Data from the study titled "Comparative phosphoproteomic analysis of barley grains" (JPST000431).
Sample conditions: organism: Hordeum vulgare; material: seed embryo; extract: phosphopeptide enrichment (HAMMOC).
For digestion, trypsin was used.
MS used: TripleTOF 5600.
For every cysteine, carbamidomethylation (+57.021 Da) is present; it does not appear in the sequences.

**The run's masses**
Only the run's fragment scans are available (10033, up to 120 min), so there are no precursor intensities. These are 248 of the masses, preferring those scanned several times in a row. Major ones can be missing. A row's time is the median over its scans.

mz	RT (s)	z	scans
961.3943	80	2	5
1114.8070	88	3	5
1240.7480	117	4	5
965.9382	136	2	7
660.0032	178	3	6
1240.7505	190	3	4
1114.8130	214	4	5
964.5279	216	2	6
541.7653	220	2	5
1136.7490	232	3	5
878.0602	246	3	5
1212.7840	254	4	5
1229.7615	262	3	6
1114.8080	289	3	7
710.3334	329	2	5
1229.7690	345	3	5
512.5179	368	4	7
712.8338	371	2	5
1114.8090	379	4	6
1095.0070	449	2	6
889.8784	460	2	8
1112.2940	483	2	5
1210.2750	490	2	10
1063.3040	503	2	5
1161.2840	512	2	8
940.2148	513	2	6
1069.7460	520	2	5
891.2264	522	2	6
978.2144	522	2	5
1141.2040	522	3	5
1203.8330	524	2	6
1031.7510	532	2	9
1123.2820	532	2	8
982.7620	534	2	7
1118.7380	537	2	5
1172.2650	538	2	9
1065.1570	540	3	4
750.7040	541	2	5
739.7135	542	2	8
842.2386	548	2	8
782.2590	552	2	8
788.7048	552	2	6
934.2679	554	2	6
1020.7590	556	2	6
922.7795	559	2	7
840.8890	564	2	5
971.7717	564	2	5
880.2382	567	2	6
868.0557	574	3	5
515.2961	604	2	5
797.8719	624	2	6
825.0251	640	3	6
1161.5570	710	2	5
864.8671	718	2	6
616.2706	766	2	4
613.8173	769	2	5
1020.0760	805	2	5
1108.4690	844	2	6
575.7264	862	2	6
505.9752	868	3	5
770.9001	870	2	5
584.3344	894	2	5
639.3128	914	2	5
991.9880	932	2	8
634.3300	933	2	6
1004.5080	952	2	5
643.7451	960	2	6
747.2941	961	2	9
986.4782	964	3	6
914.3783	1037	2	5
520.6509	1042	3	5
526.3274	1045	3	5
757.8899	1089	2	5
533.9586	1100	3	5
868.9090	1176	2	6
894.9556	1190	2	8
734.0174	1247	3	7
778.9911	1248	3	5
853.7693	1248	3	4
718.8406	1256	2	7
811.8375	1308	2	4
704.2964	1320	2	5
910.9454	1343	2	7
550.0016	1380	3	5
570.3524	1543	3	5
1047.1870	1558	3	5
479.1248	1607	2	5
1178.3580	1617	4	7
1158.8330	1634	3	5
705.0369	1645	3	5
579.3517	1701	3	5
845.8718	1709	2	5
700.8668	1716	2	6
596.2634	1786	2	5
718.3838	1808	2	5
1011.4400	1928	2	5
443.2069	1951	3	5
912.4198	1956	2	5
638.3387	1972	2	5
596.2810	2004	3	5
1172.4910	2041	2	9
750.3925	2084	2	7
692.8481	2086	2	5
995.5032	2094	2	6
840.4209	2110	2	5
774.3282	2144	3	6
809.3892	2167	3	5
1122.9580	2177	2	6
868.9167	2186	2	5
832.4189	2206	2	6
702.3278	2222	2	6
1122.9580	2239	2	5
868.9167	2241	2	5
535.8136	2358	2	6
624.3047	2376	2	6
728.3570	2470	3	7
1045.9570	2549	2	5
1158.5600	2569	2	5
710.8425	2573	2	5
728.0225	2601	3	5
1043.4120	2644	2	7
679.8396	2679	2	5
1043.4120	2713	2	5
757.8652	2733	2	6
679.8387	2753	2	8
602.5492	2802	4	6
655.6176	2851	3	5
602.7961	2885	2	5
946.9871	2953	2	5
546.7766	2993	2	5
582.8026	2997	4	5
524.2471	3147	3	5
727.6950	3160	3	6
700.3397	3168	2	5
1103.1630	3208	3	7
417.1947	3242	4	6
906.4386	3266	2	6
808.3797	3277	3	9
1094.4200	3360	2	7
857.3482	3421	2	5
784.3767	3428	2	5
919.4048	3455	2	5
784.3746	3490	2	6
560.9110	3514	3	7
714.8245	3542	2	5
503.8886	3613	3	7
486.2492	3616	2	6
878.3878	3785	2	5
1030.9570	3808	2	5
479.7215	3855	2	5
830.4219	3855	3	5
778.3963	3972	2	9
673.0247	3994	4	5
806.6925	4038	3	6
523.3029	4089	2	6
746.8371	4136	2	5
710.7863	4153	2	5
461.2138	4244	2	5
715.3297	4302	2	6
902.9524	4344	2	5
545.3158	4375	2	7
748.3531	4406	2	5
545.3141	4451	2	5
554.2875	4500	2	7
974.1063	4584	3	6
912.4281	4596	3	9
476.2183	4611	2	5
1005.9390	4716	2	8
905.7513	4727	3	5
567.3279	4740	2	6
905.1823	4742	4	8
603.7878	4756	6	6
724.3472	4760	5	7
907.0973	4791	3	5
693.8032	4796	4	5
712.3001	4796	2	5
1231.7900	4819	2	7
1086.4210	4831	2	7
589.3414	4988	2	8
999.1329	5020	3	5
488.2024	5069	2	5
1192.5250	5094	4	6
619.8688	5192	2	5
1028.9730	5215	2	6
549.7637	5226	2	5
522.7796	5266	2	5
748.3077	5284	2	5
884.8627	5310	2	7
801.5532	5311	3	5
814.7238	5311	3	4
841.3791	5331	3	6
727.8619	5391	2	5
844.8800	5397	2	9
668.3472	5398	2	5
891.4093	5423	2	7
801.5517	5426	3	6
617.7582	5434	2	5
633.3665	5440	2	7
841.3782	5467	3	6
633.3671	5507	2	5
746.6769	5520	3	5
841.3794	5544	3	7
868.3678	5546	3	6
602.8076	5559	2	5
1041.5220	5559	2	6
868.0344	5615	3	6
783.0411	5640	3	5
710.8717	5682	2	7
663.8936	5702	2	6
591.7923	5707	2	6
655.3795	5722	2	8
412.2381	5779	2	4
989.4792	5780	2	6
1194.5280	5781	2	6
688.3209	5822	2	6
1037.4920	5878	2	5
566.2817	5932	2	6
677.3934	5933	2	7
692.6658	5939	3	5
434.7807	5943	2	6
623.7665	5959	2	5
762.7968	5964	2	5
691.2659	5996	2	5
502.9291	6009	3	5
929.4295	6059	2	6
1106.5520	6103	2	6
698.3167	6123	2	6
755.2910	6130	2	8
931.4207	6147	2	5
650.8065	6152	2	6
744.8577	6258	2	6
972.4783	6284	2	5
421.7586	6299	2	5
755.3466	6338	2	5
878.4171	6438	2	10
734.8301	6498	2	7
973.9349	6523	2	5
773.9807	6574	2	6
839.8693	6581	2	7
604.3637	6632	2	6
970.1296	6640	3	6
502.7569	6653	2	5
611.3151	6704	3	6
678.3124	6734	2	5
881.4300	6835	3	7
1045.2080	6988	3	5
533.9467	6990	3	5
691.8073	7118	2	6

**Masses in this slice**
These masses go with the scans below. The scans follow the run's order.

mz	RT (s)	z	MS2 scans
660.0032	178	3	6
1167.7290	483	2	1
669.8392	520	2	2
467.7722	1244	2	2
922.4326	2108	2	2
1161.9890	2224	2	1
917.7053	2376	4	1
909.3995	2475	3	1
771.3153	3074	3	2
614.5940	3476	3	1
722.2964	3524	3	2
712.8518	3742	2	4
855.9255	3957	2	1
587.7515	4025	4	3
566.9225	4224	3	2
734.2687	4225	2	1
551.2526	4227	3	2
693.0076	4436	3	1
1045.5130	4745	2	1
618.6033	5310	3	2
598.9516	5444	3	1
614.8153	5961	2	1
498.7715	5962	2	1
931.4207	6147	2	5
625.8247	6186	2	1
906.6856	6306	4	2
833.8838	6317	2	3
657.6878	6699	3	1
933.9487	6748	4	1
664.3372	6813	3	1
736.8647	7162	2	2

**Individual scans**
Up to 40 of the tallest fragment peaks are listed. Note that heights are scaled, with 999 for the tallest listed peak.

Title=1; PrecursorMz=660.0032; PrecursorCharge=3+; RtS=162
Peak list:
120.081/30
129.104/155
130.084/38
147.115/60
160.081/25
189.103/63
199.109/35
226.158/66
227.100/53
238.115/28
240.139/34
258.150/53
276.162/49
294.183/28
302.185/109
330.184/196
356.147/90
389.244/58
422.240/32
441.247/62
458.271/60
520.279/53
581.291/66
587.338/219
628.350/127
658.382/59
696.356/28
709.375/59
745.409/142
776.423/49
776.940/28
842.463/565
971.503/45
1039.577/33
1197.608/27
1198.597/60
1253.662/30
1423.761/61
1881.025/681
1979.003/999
Hits:
1) S(+79.97)FIKPKPEEPSAPTLEK (prob. 0.99)
Assignments:
120.081  F immonium
129.104  y1-18
130.084  y1-17
147.115  y1
258.150  y2-18
330.184  b3-98
356.147  internal PEE
389.244  y3
458.271  b4-98
581.291  internal PKPEE
587.338  y5
658.382  y6
745.409  y7
842.463  y8
971.503  y9
1197.608  y11

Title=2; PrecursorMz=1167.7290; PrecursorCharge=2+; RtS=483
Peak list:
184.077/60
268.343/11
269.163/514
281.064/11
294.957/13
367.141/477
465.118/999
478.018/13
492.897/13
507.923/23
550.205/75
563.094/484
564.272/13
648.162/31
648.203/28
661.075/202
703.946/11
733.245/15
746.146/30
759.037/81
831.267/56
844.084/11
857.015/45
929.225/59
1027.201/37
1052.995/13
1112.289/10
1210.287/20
Hits: not identified

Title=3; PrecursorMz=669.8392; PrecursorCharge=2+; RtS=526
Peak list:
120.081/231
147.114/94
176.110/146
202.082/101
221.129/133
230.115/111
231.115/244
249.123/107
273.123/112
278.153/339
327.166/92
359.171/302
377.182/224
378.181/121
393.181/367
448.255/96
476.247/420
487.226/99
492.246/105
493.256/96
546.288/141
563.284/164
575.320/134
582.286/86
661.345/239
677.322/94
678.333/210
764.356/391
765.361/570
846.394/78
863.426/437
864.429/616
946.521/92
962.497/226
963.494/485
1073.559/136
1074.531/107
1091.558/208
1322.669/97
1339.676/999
Hits:
1) KAFESNAVDVMK (prob. 0.99)
Assignments:
120.081  F immonium
147.114  y1
278.153  y2
448.255  a4
476.247  b4
492.246  y4
563.284  b5
677.322  b6
846.394  y8-17
863.426  y8

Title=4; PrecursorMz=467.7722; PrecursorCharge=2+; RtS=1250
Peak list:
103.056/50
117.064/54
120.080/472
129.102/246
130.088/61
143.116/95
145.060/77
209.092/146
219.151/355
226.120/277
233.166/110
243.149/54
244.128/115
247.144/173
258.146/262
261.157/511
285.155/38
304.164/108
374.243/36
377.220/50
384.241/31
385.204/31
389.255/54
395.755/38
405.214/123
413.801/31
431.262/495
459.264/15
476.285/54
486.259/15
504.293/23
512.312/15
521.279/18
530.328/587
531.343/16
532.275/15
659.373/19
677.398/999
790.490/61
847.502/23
Hits:
1) SGLFVGINK (prob. 0.99)
Assignments:
117.064  a2
120.080  F immonium
129.102  y1-18
130.088  y1-17
145.060  b2
219.151  internal FV-28
244.128  y2-17
247.144  internal FV
258.146  b3
261.157  y2
285.155  internal GIN
304.164  internal FVG
374.243  y3
377.220  a4
405.214  b4
431.262  y4
459.264  parent-17(2+)
530.328  y5
677.398  y6
790.490  y7
847.502  y8

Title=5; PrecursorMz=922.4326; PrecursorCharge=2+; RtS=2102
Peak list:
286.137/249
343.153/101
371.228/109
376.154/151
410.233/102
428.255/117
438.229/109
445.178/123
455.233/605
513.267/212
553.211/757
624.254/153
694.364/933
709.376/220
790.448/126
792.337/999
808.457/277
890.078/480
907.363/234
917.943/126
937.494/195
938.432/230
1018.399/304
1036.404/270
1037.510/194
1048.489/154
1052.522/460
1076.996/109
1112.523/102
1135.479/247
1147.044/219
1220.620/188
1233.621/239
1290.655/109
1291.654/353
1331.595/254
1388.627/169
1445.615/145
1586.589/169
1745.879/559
Hits:
1) LGDLGGPVVEDPAAPNS(+79.97)R (prob. 0.99)
Assignments:
286.137  b3
438.229  b5-18
455.233  y4-98
513.267  b6
553.211  y4
624.254  y5
694.364  y7-98
709.376  b8
790.448  b9-18
792.337  y7
808.457  b9
907.363  y8
937.494  b10
938.432  y9-98
1018.399  y9-18
1036.404  y9
1037.510  y10-98
1052.522  b11
1135.479  y10
1220.620  b13
1233.621  y12-98
1290.655  y13-98
1291.654  b14
1331.595  y12
1388.627  y13
1445.615  y14

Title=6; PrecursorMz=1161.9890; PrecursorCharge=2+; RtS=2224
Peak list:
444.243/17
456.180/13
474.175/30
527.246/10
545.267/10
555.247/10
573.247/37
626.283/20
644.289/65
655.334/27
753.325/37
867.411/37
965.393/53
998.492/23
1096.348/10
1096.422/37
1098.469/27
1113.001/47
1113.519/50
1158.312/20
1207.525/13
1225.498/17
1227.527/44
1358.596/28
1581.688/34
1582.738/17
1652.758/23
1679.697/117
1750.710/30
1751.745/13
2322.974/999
Hits:
1) AAESDVAPEEVEMPDPVS(+79.97)ENK (prob. 0.90)
Assignments:
456.180  b5-18
474.175  b5
555.247  b6-18
573.247  b6
626.283  b7-18
644.289  b7
655.334  y6-98
753.325  y6
867.411  y8-98
965.393  y8
1096.422  y9
1113.001  parent-98(2+)
1225.498  y10
1227.527  b12
1358.596  b13
1581.688  y14-98
1652.758  y15-98
1679.697  y14
1750.710  y15

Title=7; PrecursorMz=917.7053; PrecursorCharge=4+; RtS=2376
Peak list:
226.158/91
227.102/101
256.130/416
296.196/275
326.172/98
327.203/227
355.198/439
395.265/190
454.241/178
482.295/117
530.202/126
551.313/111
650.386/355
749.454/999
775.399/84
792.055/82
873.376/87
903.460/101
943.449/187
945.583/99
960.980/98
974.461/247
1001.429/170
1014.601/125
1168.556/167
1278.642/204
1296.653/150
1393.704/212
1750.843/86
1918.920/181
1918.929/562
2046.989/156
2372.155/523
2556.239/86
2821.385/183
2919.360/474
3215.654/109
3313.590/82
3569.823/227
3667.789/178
Hits:
1) SPAVPVVVPVS(+79.97)PSPEVQPAGGDGAPKPQPEEQQQGK (prob. 0.70)
2) SPAVPVVVPVSPS(+79.97)PEVQPAGGDGAPKPQPEEQQQGK (prob. 0.20)
Too few site-determining ions to place the modification firmly.
Assignments (first sequence):
227.102  internal PE
256.130  b3
296.196  internal VPV
326.172  internal PEV
327.203  a4
355.198  b4
395.265  internal VPVV
551.313  b6
650.386  b7
749.454  b8
943.449  y8
945.583  b10
1014.601  b11-98
1168.556  y10
1278.642  y25(2+)
1296.653  b13
1393.704  b14
1750.843  y17
1918.929  y19
2046.989  y20
2372.155  b25
2556.239  y25
2821.385  y28-98
2919.360  y28
3215.654  y32-98
3313.590  y32
3667.789  parent

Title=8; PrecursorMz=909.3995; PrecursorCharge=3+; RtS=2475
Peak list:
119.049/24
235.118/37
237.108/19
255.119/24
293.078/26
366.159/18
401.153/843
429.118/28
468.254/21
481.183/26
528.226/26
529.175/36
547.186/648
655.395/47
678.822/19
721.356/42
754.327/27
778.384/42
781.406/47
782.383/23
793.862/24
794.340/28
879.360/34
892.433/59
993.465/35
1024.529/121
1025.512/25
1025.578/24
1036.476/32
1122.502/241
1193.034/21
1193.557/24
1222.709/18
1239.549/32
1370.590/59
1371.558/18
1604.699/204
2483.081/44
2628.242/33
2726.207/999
Hits:
1) SGVPFS(+79.97)PVRDPHMDMTNGPATNYR (prob. 0.65)
2) S(+79.97)GVPFSPVRDPHMDMTNGPATNYR (prob. 0.20)
Too few site-determining ions to place the modification firmly.
Assignments (first sequence):
366.159  internal PHM
678.822  b12(2+)
721.356  y6
754.327  y13(2+)
778.384  y7
794.340  y14-17(2+)
892.433  y8
993.465  y9
1024.529  b10-98
1036.476  y18(2+)
1122.502  b10
1193.034  y21-98(2+)
1239.549  y11
1370.590  y12
1604.699  y14
2483.081  y21
2726.207  parent

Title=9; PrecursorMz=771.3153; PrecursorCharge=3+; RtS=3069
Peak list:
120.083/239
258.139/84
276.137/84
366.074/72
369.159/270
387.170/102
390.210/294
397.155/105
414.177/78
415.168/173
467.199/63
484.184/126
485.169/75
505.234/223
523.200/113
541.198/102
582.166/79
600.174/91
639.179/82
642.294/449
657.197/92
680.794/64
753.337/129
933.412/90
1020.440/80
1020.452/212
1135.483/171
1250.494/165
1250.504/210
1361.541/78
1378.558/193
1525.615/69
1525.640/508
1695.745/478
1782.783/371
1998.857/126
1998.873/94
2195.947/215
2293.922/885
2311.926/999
Hits:
1) QSS(+79.97)FSGLFQDDSYQHDTNR (prob. 0.45)
2) QS(+79.97)SFSGLFQDDSYQHDTNR (prob. 0.35)
3) QSSFS(+79.97)GLFQDDSYQHDTNR (prob. 0.15)
Too few site-determining ions to place the modification firmly.
Assignments (first sequence):
120.083  F immonium
366.074  b3-17
390.210  y3
505.234  y4
600.174  b5-17
642.294  y5
657.197  b6-17
753.337  y6-17
933.412  y7
1020.440  b18-98(2+)
1020.452  y8
1135.483  y9
1250.504  y10
1361.541  y11-17
1378.558  y11
1525.640  y12
1695.745  y14
1782.783  y15
1998.857  y17-98
2311.926  parent

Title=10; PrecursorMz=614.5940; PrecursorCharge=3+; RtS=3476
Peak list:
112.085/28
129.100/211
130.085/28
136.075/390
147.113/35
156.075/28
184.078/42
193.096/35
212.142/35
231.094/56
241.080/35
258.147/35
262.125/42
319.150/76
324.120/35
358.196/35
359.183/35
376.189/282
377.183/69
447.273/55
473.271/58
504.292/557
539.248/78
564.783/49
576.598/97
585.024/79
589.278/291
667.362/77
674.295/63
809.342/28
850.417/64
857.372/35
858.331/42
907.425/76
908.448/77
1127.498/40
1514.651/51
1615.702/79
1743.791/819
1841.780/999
Hits:
1) KTEEEGYGGS(+79.97)GYGSGRK (prob. 0.95)
Assignments:
130.085  y1-17
136.075  Y immonium
147.113  y1
212.142  b2-18
447.273  y4
504.292  y5
667.362  y6
674.295  b6
850.417  y9-98
907.425  y10-98
1514.651  y15-98
1615.702  y16-98
1841.780  parent

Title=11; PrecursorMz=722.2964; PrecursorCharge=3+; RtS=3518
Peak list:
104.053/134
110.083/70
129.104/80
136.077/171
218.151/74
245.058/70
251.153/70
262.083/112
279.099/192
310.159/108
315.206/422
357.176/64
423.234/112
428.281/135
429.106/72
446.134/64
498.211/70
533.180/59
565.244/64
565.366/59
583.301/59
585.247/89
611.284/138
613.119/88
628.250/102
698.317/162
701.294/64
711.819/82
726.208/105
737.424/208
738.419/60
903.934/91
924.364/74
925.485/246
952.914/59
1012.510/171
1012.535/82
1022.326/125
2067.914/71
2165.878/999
Hits:
1) M(+15.99)NS(+79.97)DSIYDMSGMTAHLPAK (prob. 0.60)
2) M(+15.99)NSDS(+79.97)IYDMSGMTAHLPAK (prob. 0.20)
3) M(+15.99)NSDSIY(+79.97)DMSGMTAHLPAK (prob. 0.15)
Too few site-determining ions to place the modification firmly.
Assignments (first sequence):
104.053  M immonium
136.077  Y immonium
218.151  y2
245.058  b2-17
262.083  b2
315.206  y3
423.234  internal TAHL
428.281  y4
446.134  b4-98
726.208  b6-18
737.424  y7
925.485  y9
1012.535  y10
1022.326  b8

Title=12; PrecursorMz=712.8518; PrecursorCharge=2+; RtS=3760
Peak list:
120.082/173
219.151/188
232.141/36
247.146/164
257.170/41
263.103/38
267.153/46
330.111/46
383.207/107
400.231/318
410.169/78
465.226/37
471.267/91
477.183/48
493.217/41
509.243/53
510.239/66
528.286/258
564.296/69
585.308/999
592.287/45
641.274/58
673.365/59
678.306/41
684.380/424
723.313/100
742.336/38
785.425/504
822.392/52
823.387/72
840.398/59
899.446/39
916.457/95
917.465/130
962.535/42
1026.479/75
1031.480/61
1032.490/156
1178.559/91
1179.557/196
Hits:
1) VFFDMTVGGAPAGR (prob. 0.99)
Assignments:
120.082  F immonium
219.151  a2
232.141  y2
247.146  b2
263.103  internal FD
383.207  y4-17
400.231  y4
410.169  internal FFD
471.267  y5
509.243  b4
528.286  y6
585.308  y7
684.380  y8
723.313  b6-18
785.425  y9
822.392  b7-18
840.398  b7
899.446  y10-17
916.457  y10
1031.480  y11
1178.559  y12

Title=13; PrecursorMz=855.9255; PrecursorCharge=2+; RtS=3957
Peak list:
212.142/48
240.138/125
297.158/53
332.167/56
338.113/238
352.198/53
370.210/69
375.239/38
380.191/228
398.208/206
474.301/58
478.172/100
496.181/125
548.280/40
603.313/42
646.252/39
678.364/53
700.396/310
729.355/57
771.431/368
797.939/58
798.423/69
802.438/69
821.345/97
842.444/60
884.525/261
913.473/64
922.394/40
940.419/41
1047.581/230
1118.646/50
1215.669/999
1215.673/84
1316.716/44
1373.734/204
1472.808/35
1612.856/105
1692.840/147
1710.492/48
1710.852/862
Hits:
1) S(+79.97)AVGTPAYIAPEVLSR (prob. 0.99)
Assignments:
240.138  b3-98
297.158  b4-98
338.113  b3
375.239  y3
398.208  b5-98
474.301  y4
478.172  b5-18
496.181  b5
646.252  b7-18
678.364  y13-18(2+)
700.396  y6
729.355  b8-98
771.431  y7
842.444  b9-98
884.525  y8
913.473  b10-98
922.394  b9-18
940.419  b9
1047.581  y9
1215.673  y11
1316.716  y12
1373.734  y13
1472.808  y14
1710.852  parent

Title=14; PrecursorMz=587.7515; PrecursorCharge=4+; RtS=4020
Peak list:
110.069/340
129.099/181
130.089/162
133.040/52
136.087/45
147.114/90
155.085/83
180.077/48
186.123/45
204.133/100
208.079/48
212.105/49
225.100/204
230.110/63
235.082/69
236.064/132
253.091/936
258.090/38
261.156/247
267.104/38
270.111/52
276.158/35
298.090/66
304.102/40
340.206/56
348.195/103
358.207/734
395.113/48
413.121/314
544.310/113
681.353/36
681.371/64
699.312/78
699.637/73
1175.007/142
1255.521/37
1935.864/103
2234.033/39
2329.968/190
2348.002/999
Hits: no reliable match

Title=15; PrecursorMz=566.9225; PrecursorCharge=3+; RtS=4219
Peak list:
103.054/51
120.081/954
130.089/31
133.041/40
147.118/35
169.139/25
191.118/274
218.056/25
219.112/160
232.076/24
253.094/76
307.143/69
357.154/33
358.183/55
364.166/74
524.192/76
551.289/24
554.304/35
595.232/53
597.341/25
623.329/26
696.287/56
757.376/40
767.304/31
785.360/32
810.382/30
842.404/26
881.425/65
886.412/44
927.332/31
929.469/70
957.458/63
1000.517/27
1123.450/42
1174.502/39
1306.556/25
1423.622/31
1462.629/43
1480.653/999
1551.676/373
Hits:
1) FAGGSRPVCATACGCK (prob. 0.99)
Assignments:
120.081  F immonium
130.089  y1-17
133.041  C(cam) immonium
191.118  a2
219.112  b2
232.076  internal CA
307.143  y2
358.183  internal GGSR
364.166  y3
524.192  y4
595.232  y5
696.287  y6
767.304  y7
927.332  y8
1123.450  y10
1423.622  y13
1462.629  y14-18
1480.653  y14
1551.676  y15

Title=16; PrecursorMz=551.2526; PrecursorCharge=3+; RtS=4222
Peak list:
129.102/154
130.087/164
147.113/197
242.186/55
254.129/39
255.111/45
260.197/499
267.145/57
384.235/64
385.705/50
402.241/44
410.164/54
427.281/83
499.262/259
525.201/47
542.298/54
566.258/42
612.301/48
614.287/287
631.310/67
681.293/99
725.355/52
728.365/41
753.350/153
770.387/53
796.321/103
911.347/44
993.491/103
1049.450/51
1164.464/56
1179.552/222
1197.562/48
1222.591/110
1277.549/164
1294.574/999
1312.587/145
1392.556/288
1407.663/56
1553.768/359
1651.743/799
Hits:
1) LGGRDDRPGS(+79.97)ADDLK (prob. 0.99)
Assignments:
129.102  y1-18
130.087  y1-17
147.113  y1
242.186  y2-18
260.197  y2
384.235  b4
385.705  b7(2+)
499.262  b5
614.287  b6
770.387  b7
993.491  b10-98
1179.552  b12-98
1277.549  b12
1294.574  b13-98
1392.556  b13
1407.663  b14-98
1651.743  parent

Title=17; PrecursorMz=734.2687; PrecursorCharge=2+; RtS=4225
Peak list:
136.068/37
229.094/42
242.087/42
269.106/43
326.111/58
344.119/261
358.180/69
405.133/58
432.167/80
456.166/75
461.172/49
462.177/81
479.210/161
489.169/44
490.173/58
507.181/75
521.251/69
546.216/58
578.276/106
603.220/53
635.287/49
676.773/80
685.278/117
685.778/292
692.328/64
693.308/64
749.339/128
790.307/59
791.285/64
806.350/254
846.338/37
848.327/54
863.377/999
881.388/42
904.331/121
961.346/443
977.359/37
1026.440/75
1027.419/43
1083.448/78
Hits:
1) DGGGGYGGGGGGYGGS(+79.97)R (prob. 0.99)
Assignments:
229.094  internal GGGG
326.111  b5-18
344.119  b5
358.180  y4-98
456.166  y4
489.169  b6-18
507.181  b6
521.251  y5-98
578.276  y6-98
603.220  b8-18
635.287  y7-98
685.278  parent-98(2+)
749.339  y9-98
806.350  y10-98
863.377  y11-98
904.331  y10
961.346  y11
1026.440  y12-98
1083.448  y13-98

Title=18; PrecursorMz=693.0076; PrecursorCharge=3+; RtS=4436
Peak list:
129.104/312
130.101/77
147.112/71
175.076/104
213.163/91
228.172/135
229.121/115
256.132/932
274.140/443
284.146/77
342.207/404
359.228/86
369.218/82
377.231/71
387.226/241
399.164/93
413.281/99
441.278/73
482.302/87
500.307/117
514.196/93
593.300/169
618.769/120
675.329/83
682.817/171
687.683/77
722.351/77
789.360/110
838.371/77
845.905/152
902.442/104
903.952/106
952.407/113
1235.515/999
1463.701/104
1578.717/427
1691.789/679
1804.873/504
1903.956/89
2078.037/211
Hits:
1) SSVLLDVKPWDDETDMVK (prob. 0.90)
Assignments:
147.112  y1
228.172  y2-18
229.121  internal LD
256.132  b3-18
274.140  b3
359.228  a4
369.218  b4-18
387.226  b4
399.164  internal PWD
482.302  b5-18
500.307  b5
514.196  internal PWDD
593.300  y5
722.351  y6
789.360  y13(2+)
845.905  y14(2+)
902.442  y15(2+)
952.407  y8
1235.515  y10

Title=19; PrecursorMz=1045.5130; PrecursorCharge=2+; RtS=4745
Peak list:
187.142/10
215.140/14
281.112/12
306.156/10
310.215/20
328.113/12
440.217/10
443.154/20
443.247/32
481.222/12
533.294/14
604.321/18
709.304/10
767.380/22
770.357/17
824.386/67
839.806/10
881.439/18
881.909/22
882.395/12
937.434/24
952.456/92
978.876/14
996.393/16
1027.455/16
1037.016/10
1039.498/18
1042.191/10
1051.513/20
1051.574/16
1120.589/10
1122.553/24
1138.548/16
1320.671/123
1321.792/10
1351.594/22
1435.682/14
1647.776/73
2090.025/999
Hits:
1) ITIDPDDPTAVANYAQVMR (prob. 0.99)
Assignments:
187.142  a2
215.140  b2
306.156  y2
310.215  b3-18
328.113  internal DPD
443.247  b4
533.294  y4
604.321  y5
767.380  y6
770.357  b7
824.386  y15(2+)
881.439  y7
881.909  y16(2+)
952.456  y8
1037.016  parent-17(2+)
1039.498  b10
1122.553  y10
1138.548  b11
1320.671  y12
1435.682  y13
1647.776  y15
2090.025  parent

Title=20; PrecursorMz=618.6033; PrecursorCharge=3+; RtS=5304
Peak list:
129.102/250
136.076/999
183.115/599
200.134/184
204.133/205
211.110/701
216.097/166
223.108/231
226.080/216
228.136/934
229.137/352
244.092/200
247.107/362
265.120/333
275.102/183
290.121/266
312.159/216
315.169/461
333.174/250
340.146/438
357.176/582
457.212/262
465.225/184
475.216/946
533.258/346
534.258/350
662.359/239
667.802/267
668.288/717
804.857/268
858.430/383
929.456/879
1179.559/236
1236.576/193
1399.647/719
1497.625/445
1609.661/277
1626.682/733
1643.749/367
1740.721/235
Hits:
1) LNEYGSYAS(+79.97)QKAEEGK (prob. 0.98)
Assignments:
129.102  y1-18
136.076  Y immonium
204.133  y2
211.110  b2-17
216.097  internal NE-28
226.080  internal NE-18
228.136  b2
229.137  b2 isotope
244.092  internal NE
315.169  y3-18
333.174  y3
340.146  b3-17
357.176  b3
533.258  y5
858.430  y8-98
929.456  y9-98
1179.559  y11-98
1236.576  y12-98
1399.647  y13-98
1497.625  y13
1609.661  y14-17
1626.682  y14
1740.721  y15

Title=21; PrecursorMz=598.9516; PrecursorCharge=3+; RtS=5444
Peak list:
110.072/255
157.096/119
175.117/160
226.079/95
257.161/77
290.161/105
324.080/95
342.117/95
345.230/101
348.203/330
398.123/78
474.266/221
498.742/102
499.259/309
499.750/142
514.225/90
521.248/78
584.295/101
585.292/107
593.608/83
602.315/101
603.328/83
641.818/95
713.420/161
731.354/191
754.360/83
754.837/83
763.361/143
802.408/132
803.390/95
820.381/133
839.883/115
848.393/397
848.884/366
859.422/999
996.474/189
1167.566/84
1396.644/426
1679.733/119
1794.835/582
Hits:
1) VGNQDDGLHGAEQEAVR (prob. 0.99)
Assignments:
110.072  H immonium
157.096  b2
175.117  y1
257.161  y2-17
345.230  y3
474.266  y4
498.742  y9(2+)
514.225  b5
585.292  y5-17
602.315  y5
731.354  y6
802.408  y7
839.883  y16-17(2+)
848.393  y16(2+)
859.422  y8
996.474  y9
1396.644  y13
1794.835  parent

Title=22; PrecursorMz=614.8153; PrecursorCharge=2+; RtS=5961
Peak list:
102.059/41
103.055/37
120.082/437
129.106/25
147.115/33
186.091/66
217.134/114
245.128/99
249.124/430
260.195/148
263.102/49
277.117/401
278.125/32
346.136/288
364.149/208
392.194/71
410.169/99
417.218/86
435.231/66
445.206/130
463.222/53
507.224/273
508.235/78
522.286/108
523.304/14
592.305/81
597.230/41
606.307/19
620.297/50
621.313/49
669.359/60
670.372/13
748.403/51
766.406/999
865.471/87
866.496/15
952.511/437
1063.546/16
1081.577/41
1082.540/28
Hits:
1) FESVPFFDLK (prob. 0.99)
Assignments:
120.082  F immonium
147.115  y1
217.134  internal PF-28
245.128  internal PF
249.124  a2
260.195  y2
263.102  internal FD
277.117  b2
346.136  b3-18
364.149  b3
392.194  internal PFF
410.169  internal FFD
445.206  b4-18
463.222  b4
507.224  internal PFFD
522.286  y4
606.307  parent-17(2+)
669.359  y5
748.403  y6-18
766.406  y6
865.471  y7
952.511  y8
1063.546  y9-18
1081.577  y9
1082.540  b9

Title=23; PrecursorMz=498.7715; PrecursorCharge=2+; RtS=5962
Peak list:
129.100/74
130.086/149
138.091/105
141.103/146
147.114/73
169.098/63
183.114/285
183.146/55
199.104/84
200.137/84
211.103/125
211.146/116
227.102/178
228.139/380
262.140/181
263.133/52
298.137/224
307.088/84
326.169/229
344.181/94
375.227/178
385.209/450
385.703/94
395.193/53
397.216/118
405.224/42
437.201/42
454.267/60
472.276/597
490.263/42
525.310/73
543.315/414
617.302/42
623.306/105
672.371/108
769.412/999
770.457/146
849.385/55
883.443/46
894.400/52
Hits:
1) INPEAPLDK (prob. 0.99)
Assignments:
130.086  y1-17
141.103  internal AP-28
147.114  y1
169.098  internal AP
200.137  a2
211.146  internal PL
227.102  internal PE
262.140  y2
326.169  internal PLD
375.227  y3
385.209  y7(2+)
395.193  internal PEAP
437.201  b4-17
454.267  y4-18
472.276  y4
490.263  parent-17(2+)
525.310  y5-18
543.315  y5
623.306  internal PEAPLD
769.412  y7
883.443  y8

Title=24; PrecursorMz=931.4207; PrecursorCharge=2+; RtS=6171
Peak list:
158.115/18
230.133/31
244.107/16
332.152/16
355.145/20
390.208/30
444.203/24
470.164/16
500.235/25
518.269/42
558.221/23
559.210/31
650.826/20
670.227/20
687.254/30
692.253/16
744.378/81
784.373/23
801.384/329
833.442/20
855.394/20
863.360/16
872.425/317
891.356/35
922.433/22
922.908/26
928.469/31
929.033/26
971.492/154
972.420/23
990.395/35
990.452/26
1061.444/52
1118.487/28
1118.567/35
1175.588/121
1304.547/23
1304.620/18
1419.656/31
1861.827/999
Hits:
1) AQDQDEGFVAGPEQQSR (prob. 0.99)
Assignments:
390.208  y3
518.269  y4
558.221  b5
670.227  b6-17
687.254  b6
744.378  y6
784.373  y7-17
801.384  y7
855.394  y8-17
863.360  a8
872.425  y8
891.356  b8
922.908  parent-17(2+)
971.492  y9
972.420  b9-18
1061.444  b10
1118.487  b11
1118.567  y10
1175.588  y11
1304.620  y12
1419.656  y13
1861.827  parent

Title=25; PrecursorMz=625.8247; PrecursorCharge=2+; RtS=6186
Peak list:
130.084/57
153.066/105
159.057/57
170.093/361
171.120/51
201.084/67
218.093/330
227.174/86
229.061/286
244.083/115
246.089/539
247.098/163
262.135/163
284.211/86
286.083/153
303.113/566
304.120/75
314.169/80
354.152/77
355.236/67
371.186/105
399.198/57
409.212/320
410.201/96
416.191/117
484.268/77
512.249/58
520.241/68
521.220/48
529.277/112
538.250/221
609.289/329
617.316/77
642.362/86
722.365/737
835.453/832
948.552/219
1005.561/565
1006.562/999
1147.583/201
Hits:
1) NMGLLLAEFDK (prob. 0.99)
Assignments:
130.084  y1-17
218.093  a2
227.174  internal LL
229.061  b2-17
246.089  b2
262.135  y2
286.083  b3-17
303.113  b3
314.169  internal LAE
409.212  y3
416.191  b4
512.249  b5-17
520.241  y4-18
521.220  y4-17
529.277  b5
538.250  y4
609.289  y5
617.316  parent-17(2+)
642.362  b6
722.365  y6
835.453  y7
948.552  y8
1005.561  y9

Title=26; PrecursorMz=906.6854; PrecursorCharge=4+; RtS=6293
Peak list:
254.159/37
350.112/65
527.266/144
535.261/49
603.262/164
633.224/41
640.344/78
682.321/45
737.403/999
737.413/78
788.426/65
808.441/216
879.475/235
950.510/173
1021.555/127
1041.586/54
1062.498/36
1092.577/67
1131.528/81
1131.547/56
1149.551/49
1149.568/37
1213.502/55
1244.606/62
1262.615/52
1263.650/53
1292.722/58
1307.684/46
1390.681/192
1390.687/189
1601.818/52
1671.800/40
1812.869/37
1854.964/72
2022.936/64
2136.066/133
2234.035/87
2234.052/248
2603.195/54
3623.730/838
Hits:
1) APT(+79.97)PRPPPPASLQPDS(+79.97)PGVFFTNAAAAAPLGSAHR (prob. 0.99)
Assignments:
254.159  internal PR
350.112  b3
527.266  y5
603.262  b5
633.224  internal PDS(+79.97)PGV
640.344  y6
737.403  y7
808.441  y8
879.475  y9
950.510  y10
1021.555  y11
1062.498  b10
1092.577  y12
1131.528  b11-18
1149.551  b11
1244.606  b12-18
1262.615  b12
1292.722  b13-98
1307.684  y14
1390.687  b13
1601.818  y16
1671.800  b16-98
1854.964  y19
2022.936  b19
2136.066  y22-98
2234.035  y22
2603.195  b24
3623.730  parent

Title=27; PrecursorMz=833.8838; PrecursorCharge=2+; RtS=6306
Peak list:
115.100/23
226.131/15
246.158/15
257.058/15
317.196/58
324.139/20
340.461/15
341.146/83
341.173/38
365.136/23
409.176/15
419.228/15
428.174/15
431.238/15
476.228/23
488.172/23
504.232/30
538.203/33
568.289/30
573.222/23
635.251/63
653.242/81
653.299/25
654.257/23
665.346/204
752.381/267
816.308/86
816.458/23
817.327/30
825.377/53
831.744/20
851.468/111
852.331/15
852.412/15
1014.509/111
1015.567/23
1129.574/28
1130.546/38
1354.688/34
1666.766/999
Hits:
1) DTGGGQGGERGPHGSAAR (prob. 0.55)
Assignments:
246.158  y2
317.196  y3
573.222  b7
752.381  y8
825.377  parent-17(2+)
1666.766  parent

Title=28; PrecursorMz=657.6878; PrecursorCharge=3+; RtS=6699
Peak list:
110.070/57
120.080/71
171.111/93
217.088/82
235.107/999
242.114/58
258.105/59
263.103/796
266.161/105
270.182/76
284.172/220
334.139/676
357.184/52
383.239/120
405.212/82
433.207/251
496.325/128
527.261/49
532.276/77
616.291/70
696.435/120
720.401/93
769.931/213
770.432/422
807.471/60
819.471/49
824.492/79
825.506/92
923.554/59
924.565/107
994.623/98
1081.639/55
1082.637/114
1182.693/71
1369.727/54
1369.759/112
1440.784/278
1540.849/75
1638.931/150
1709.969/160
Hits:
1) DFAVVAADTSAVQSILVHK (prob. 0.99)
Assignments:
110.070  H immonium
120.080  F immonium
171.111  internal AV
235.107  a2
263.103  b2
266.161  y2-18
270.182  internal AVV
284.172  y2
334.139  b3
383.239  y3
405.212  a4
433.207  b4
496.325  y4
532.276  b5
696.435  y6
720.401  y14(2+)
769.931  y15(2+)
807.471  y7-17
819.471  y16(2+)
824.492  y7
923.554  y8
994.623  y9
1081.639  y10
1182.693  y11

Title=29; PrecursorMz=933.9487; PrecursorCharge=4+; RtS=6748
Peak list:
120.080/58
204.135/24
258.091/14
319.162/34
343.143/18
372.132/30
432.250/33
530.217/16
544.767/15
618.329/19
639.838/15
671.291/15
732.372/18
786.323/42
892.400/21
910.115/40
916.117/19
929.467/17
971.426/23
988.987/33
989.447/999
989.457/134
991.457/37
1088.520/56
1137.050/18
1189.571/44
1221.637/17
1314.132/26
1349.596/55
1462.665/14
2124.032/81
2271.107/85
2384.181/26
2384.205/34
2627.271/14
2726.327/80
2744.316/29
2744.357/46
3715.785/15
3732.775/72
Hits:
1) HTKPGILSMANAGPNTNGSQFFICTVPCNWLDGK (prob. 0.90)
Assignments:
120.080  F immonium
204.135  y2
258.091  internal PC
319.162  y3
372.132  internal PCN
432.250  y4
544.767  y9(2+)
618.329  y5
639.838  b13(2+)
732.372  y6
786.323  internal PCNWLD
892.400  y7
971.426  y8-18
988.987  b20(2+)
989.447  y8
1088.520  y9
1189.571  y10
1221.637  b12
1314.132  b25-18(2+)
1349.596  y11
1462.665  y12
2124.032  b21
2271.107  b22
2384.181  b23
2627.271  b25-18
2726.327  b26-18
2744.316  b26
3732.775  parent

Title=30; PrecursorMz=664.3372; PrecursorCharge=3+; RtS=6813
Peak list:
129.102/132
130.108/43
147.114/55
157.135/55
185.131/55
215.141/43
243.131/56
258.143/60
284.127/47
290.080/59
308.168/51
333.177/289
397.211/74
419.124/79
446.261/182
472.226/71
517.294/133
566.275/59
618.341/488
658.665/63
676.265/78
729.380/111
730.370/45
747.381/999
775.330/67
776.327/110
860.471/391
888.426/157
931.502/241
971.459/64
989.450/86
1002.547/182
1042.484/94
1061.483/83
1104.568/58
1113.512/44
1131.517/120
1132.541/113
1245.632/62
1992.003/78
Hits:
1) VKCEEELTAAIETALGEK (prob. 0.99)
Assignments:
129.102  y1-18
147.114  y1
215.141  internal LT
258.143  y2-18
290.080  internal CE
333.177  y3
419.124  internal CEE
446.261  y4
517.294  y5
566.275  b10(2+)
618.341  y6
658.665  parent-17(3+)
729.380  y7-18
730.370  y7-17
747.381  y7
775.330  b6
860.471  y8
888.426  b7
931.502  y9
971.459  b8-18
989.450  b8
1002.547  y10
1042.484  b9-18
1113.512  b10-18
1131.517  b10

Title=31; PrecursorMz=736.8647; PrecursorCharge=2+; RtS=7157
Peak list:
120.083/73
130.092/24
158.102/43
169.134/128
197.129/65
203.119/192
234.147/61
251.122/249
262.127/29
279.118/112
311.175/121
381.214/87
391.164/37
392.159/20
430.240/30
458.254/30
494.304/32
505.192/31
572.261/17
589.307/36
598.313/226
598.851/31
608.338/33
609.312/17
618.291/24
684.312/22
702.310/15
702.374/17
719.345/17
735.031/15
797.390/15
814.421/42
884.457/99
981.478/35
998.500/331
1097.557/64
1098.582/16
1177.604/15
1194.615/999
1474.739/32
Hits:
1) FMPVNFENIFSK (prob. 0.98)
Assignments:
120.083  F immonium
169.134  internal PV-28
197.129  internal PV
234.147  y2
251.122  a2
279.118  b2
311.175  internal PVN
381.214  y3
391.164  internal NFE
494.304  y4
572.261  b5-17
589.307  y10-17(2+)
608.338  y5
884.457  y7
981.478  y8-17
998.500  y8
1097.557  y9
1177.604  y10-17
1194.615  y10

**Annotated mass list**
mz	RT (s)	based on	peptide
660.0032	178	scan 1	S(+79.97)FIKPKPEEPSAPTLEK
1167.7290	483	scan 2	unlabelled
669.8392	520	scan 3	KAFESNAVDVMK
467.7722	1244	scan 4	SGLFVGINK
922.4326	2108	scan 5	LGDLGGPVVEDPAAPNS(+79.97)R
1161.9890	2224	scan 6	AAESDVAPEEVEMPDPVS(+79.97)ENK
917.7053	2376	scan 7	SPAVPVVVPVS(+79.97)PSPEVQPAGGDGAPKPQPEEQQQGK (site uncertain)
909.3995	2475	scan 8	SGVPFS(+79.97)PVRDPHMDMTNGPATNYR (site uncertain)
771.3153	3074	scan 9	QSS(+79.97)FSGLFQDDSYQHDTNR (site uncertain)
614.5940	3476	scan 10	KTEEEGYGGS(+79.97)GYGSGRK
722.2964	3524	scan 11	M(+15.99)NS(+79.97)DSIYDMSGMTAHLPAK (site uncertain)
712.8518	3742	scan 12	VFFDMTVGGAPAGR
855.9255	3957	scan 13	S(+79.97)AVGTPAYIAPEVLSR
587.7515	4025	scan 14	unlabelled
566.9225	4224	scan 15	FAGGSRPVCATACGCK
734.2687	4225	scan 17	DGGGGYGGGGGGYGGS(+79.97)R
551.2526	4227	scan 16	LGGRDDRPGS(+79.97)ADDLK
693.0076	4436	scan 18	SSVLLDVKPWDDETDMVK
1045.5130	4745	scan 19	ITIDPDDPTAVANYAQVMR
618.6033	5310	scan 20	LNEYGSYAS(+79.97)QKAEEGK
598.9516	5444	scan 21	VGNQDDGLHGAEQEAVR
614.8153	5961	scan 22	FESVPFFDLK
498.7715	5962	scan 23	INPEAPLDK
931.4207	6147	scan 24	AQDQDEGFVAGPEQQSR
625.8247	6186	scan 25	NMGLLLAEFDK
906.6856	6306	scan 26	APT(+79.97)PRPPPPASLQPDS(+79.97)PGVFFTNAAAAAPLGSAHR
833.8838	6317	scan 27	DTGGGQGGERGPHGSAAR (uncertain)
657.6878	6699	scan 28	DFAVVAADTSAVQSILVHK
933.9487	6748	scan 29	HTKPGILSMANAGPNTNGSQFFICTVPCNWLDGK
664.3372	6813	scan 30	VKCEEELTAAIETALGEK
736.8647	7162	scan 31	FMPVNFENIFSK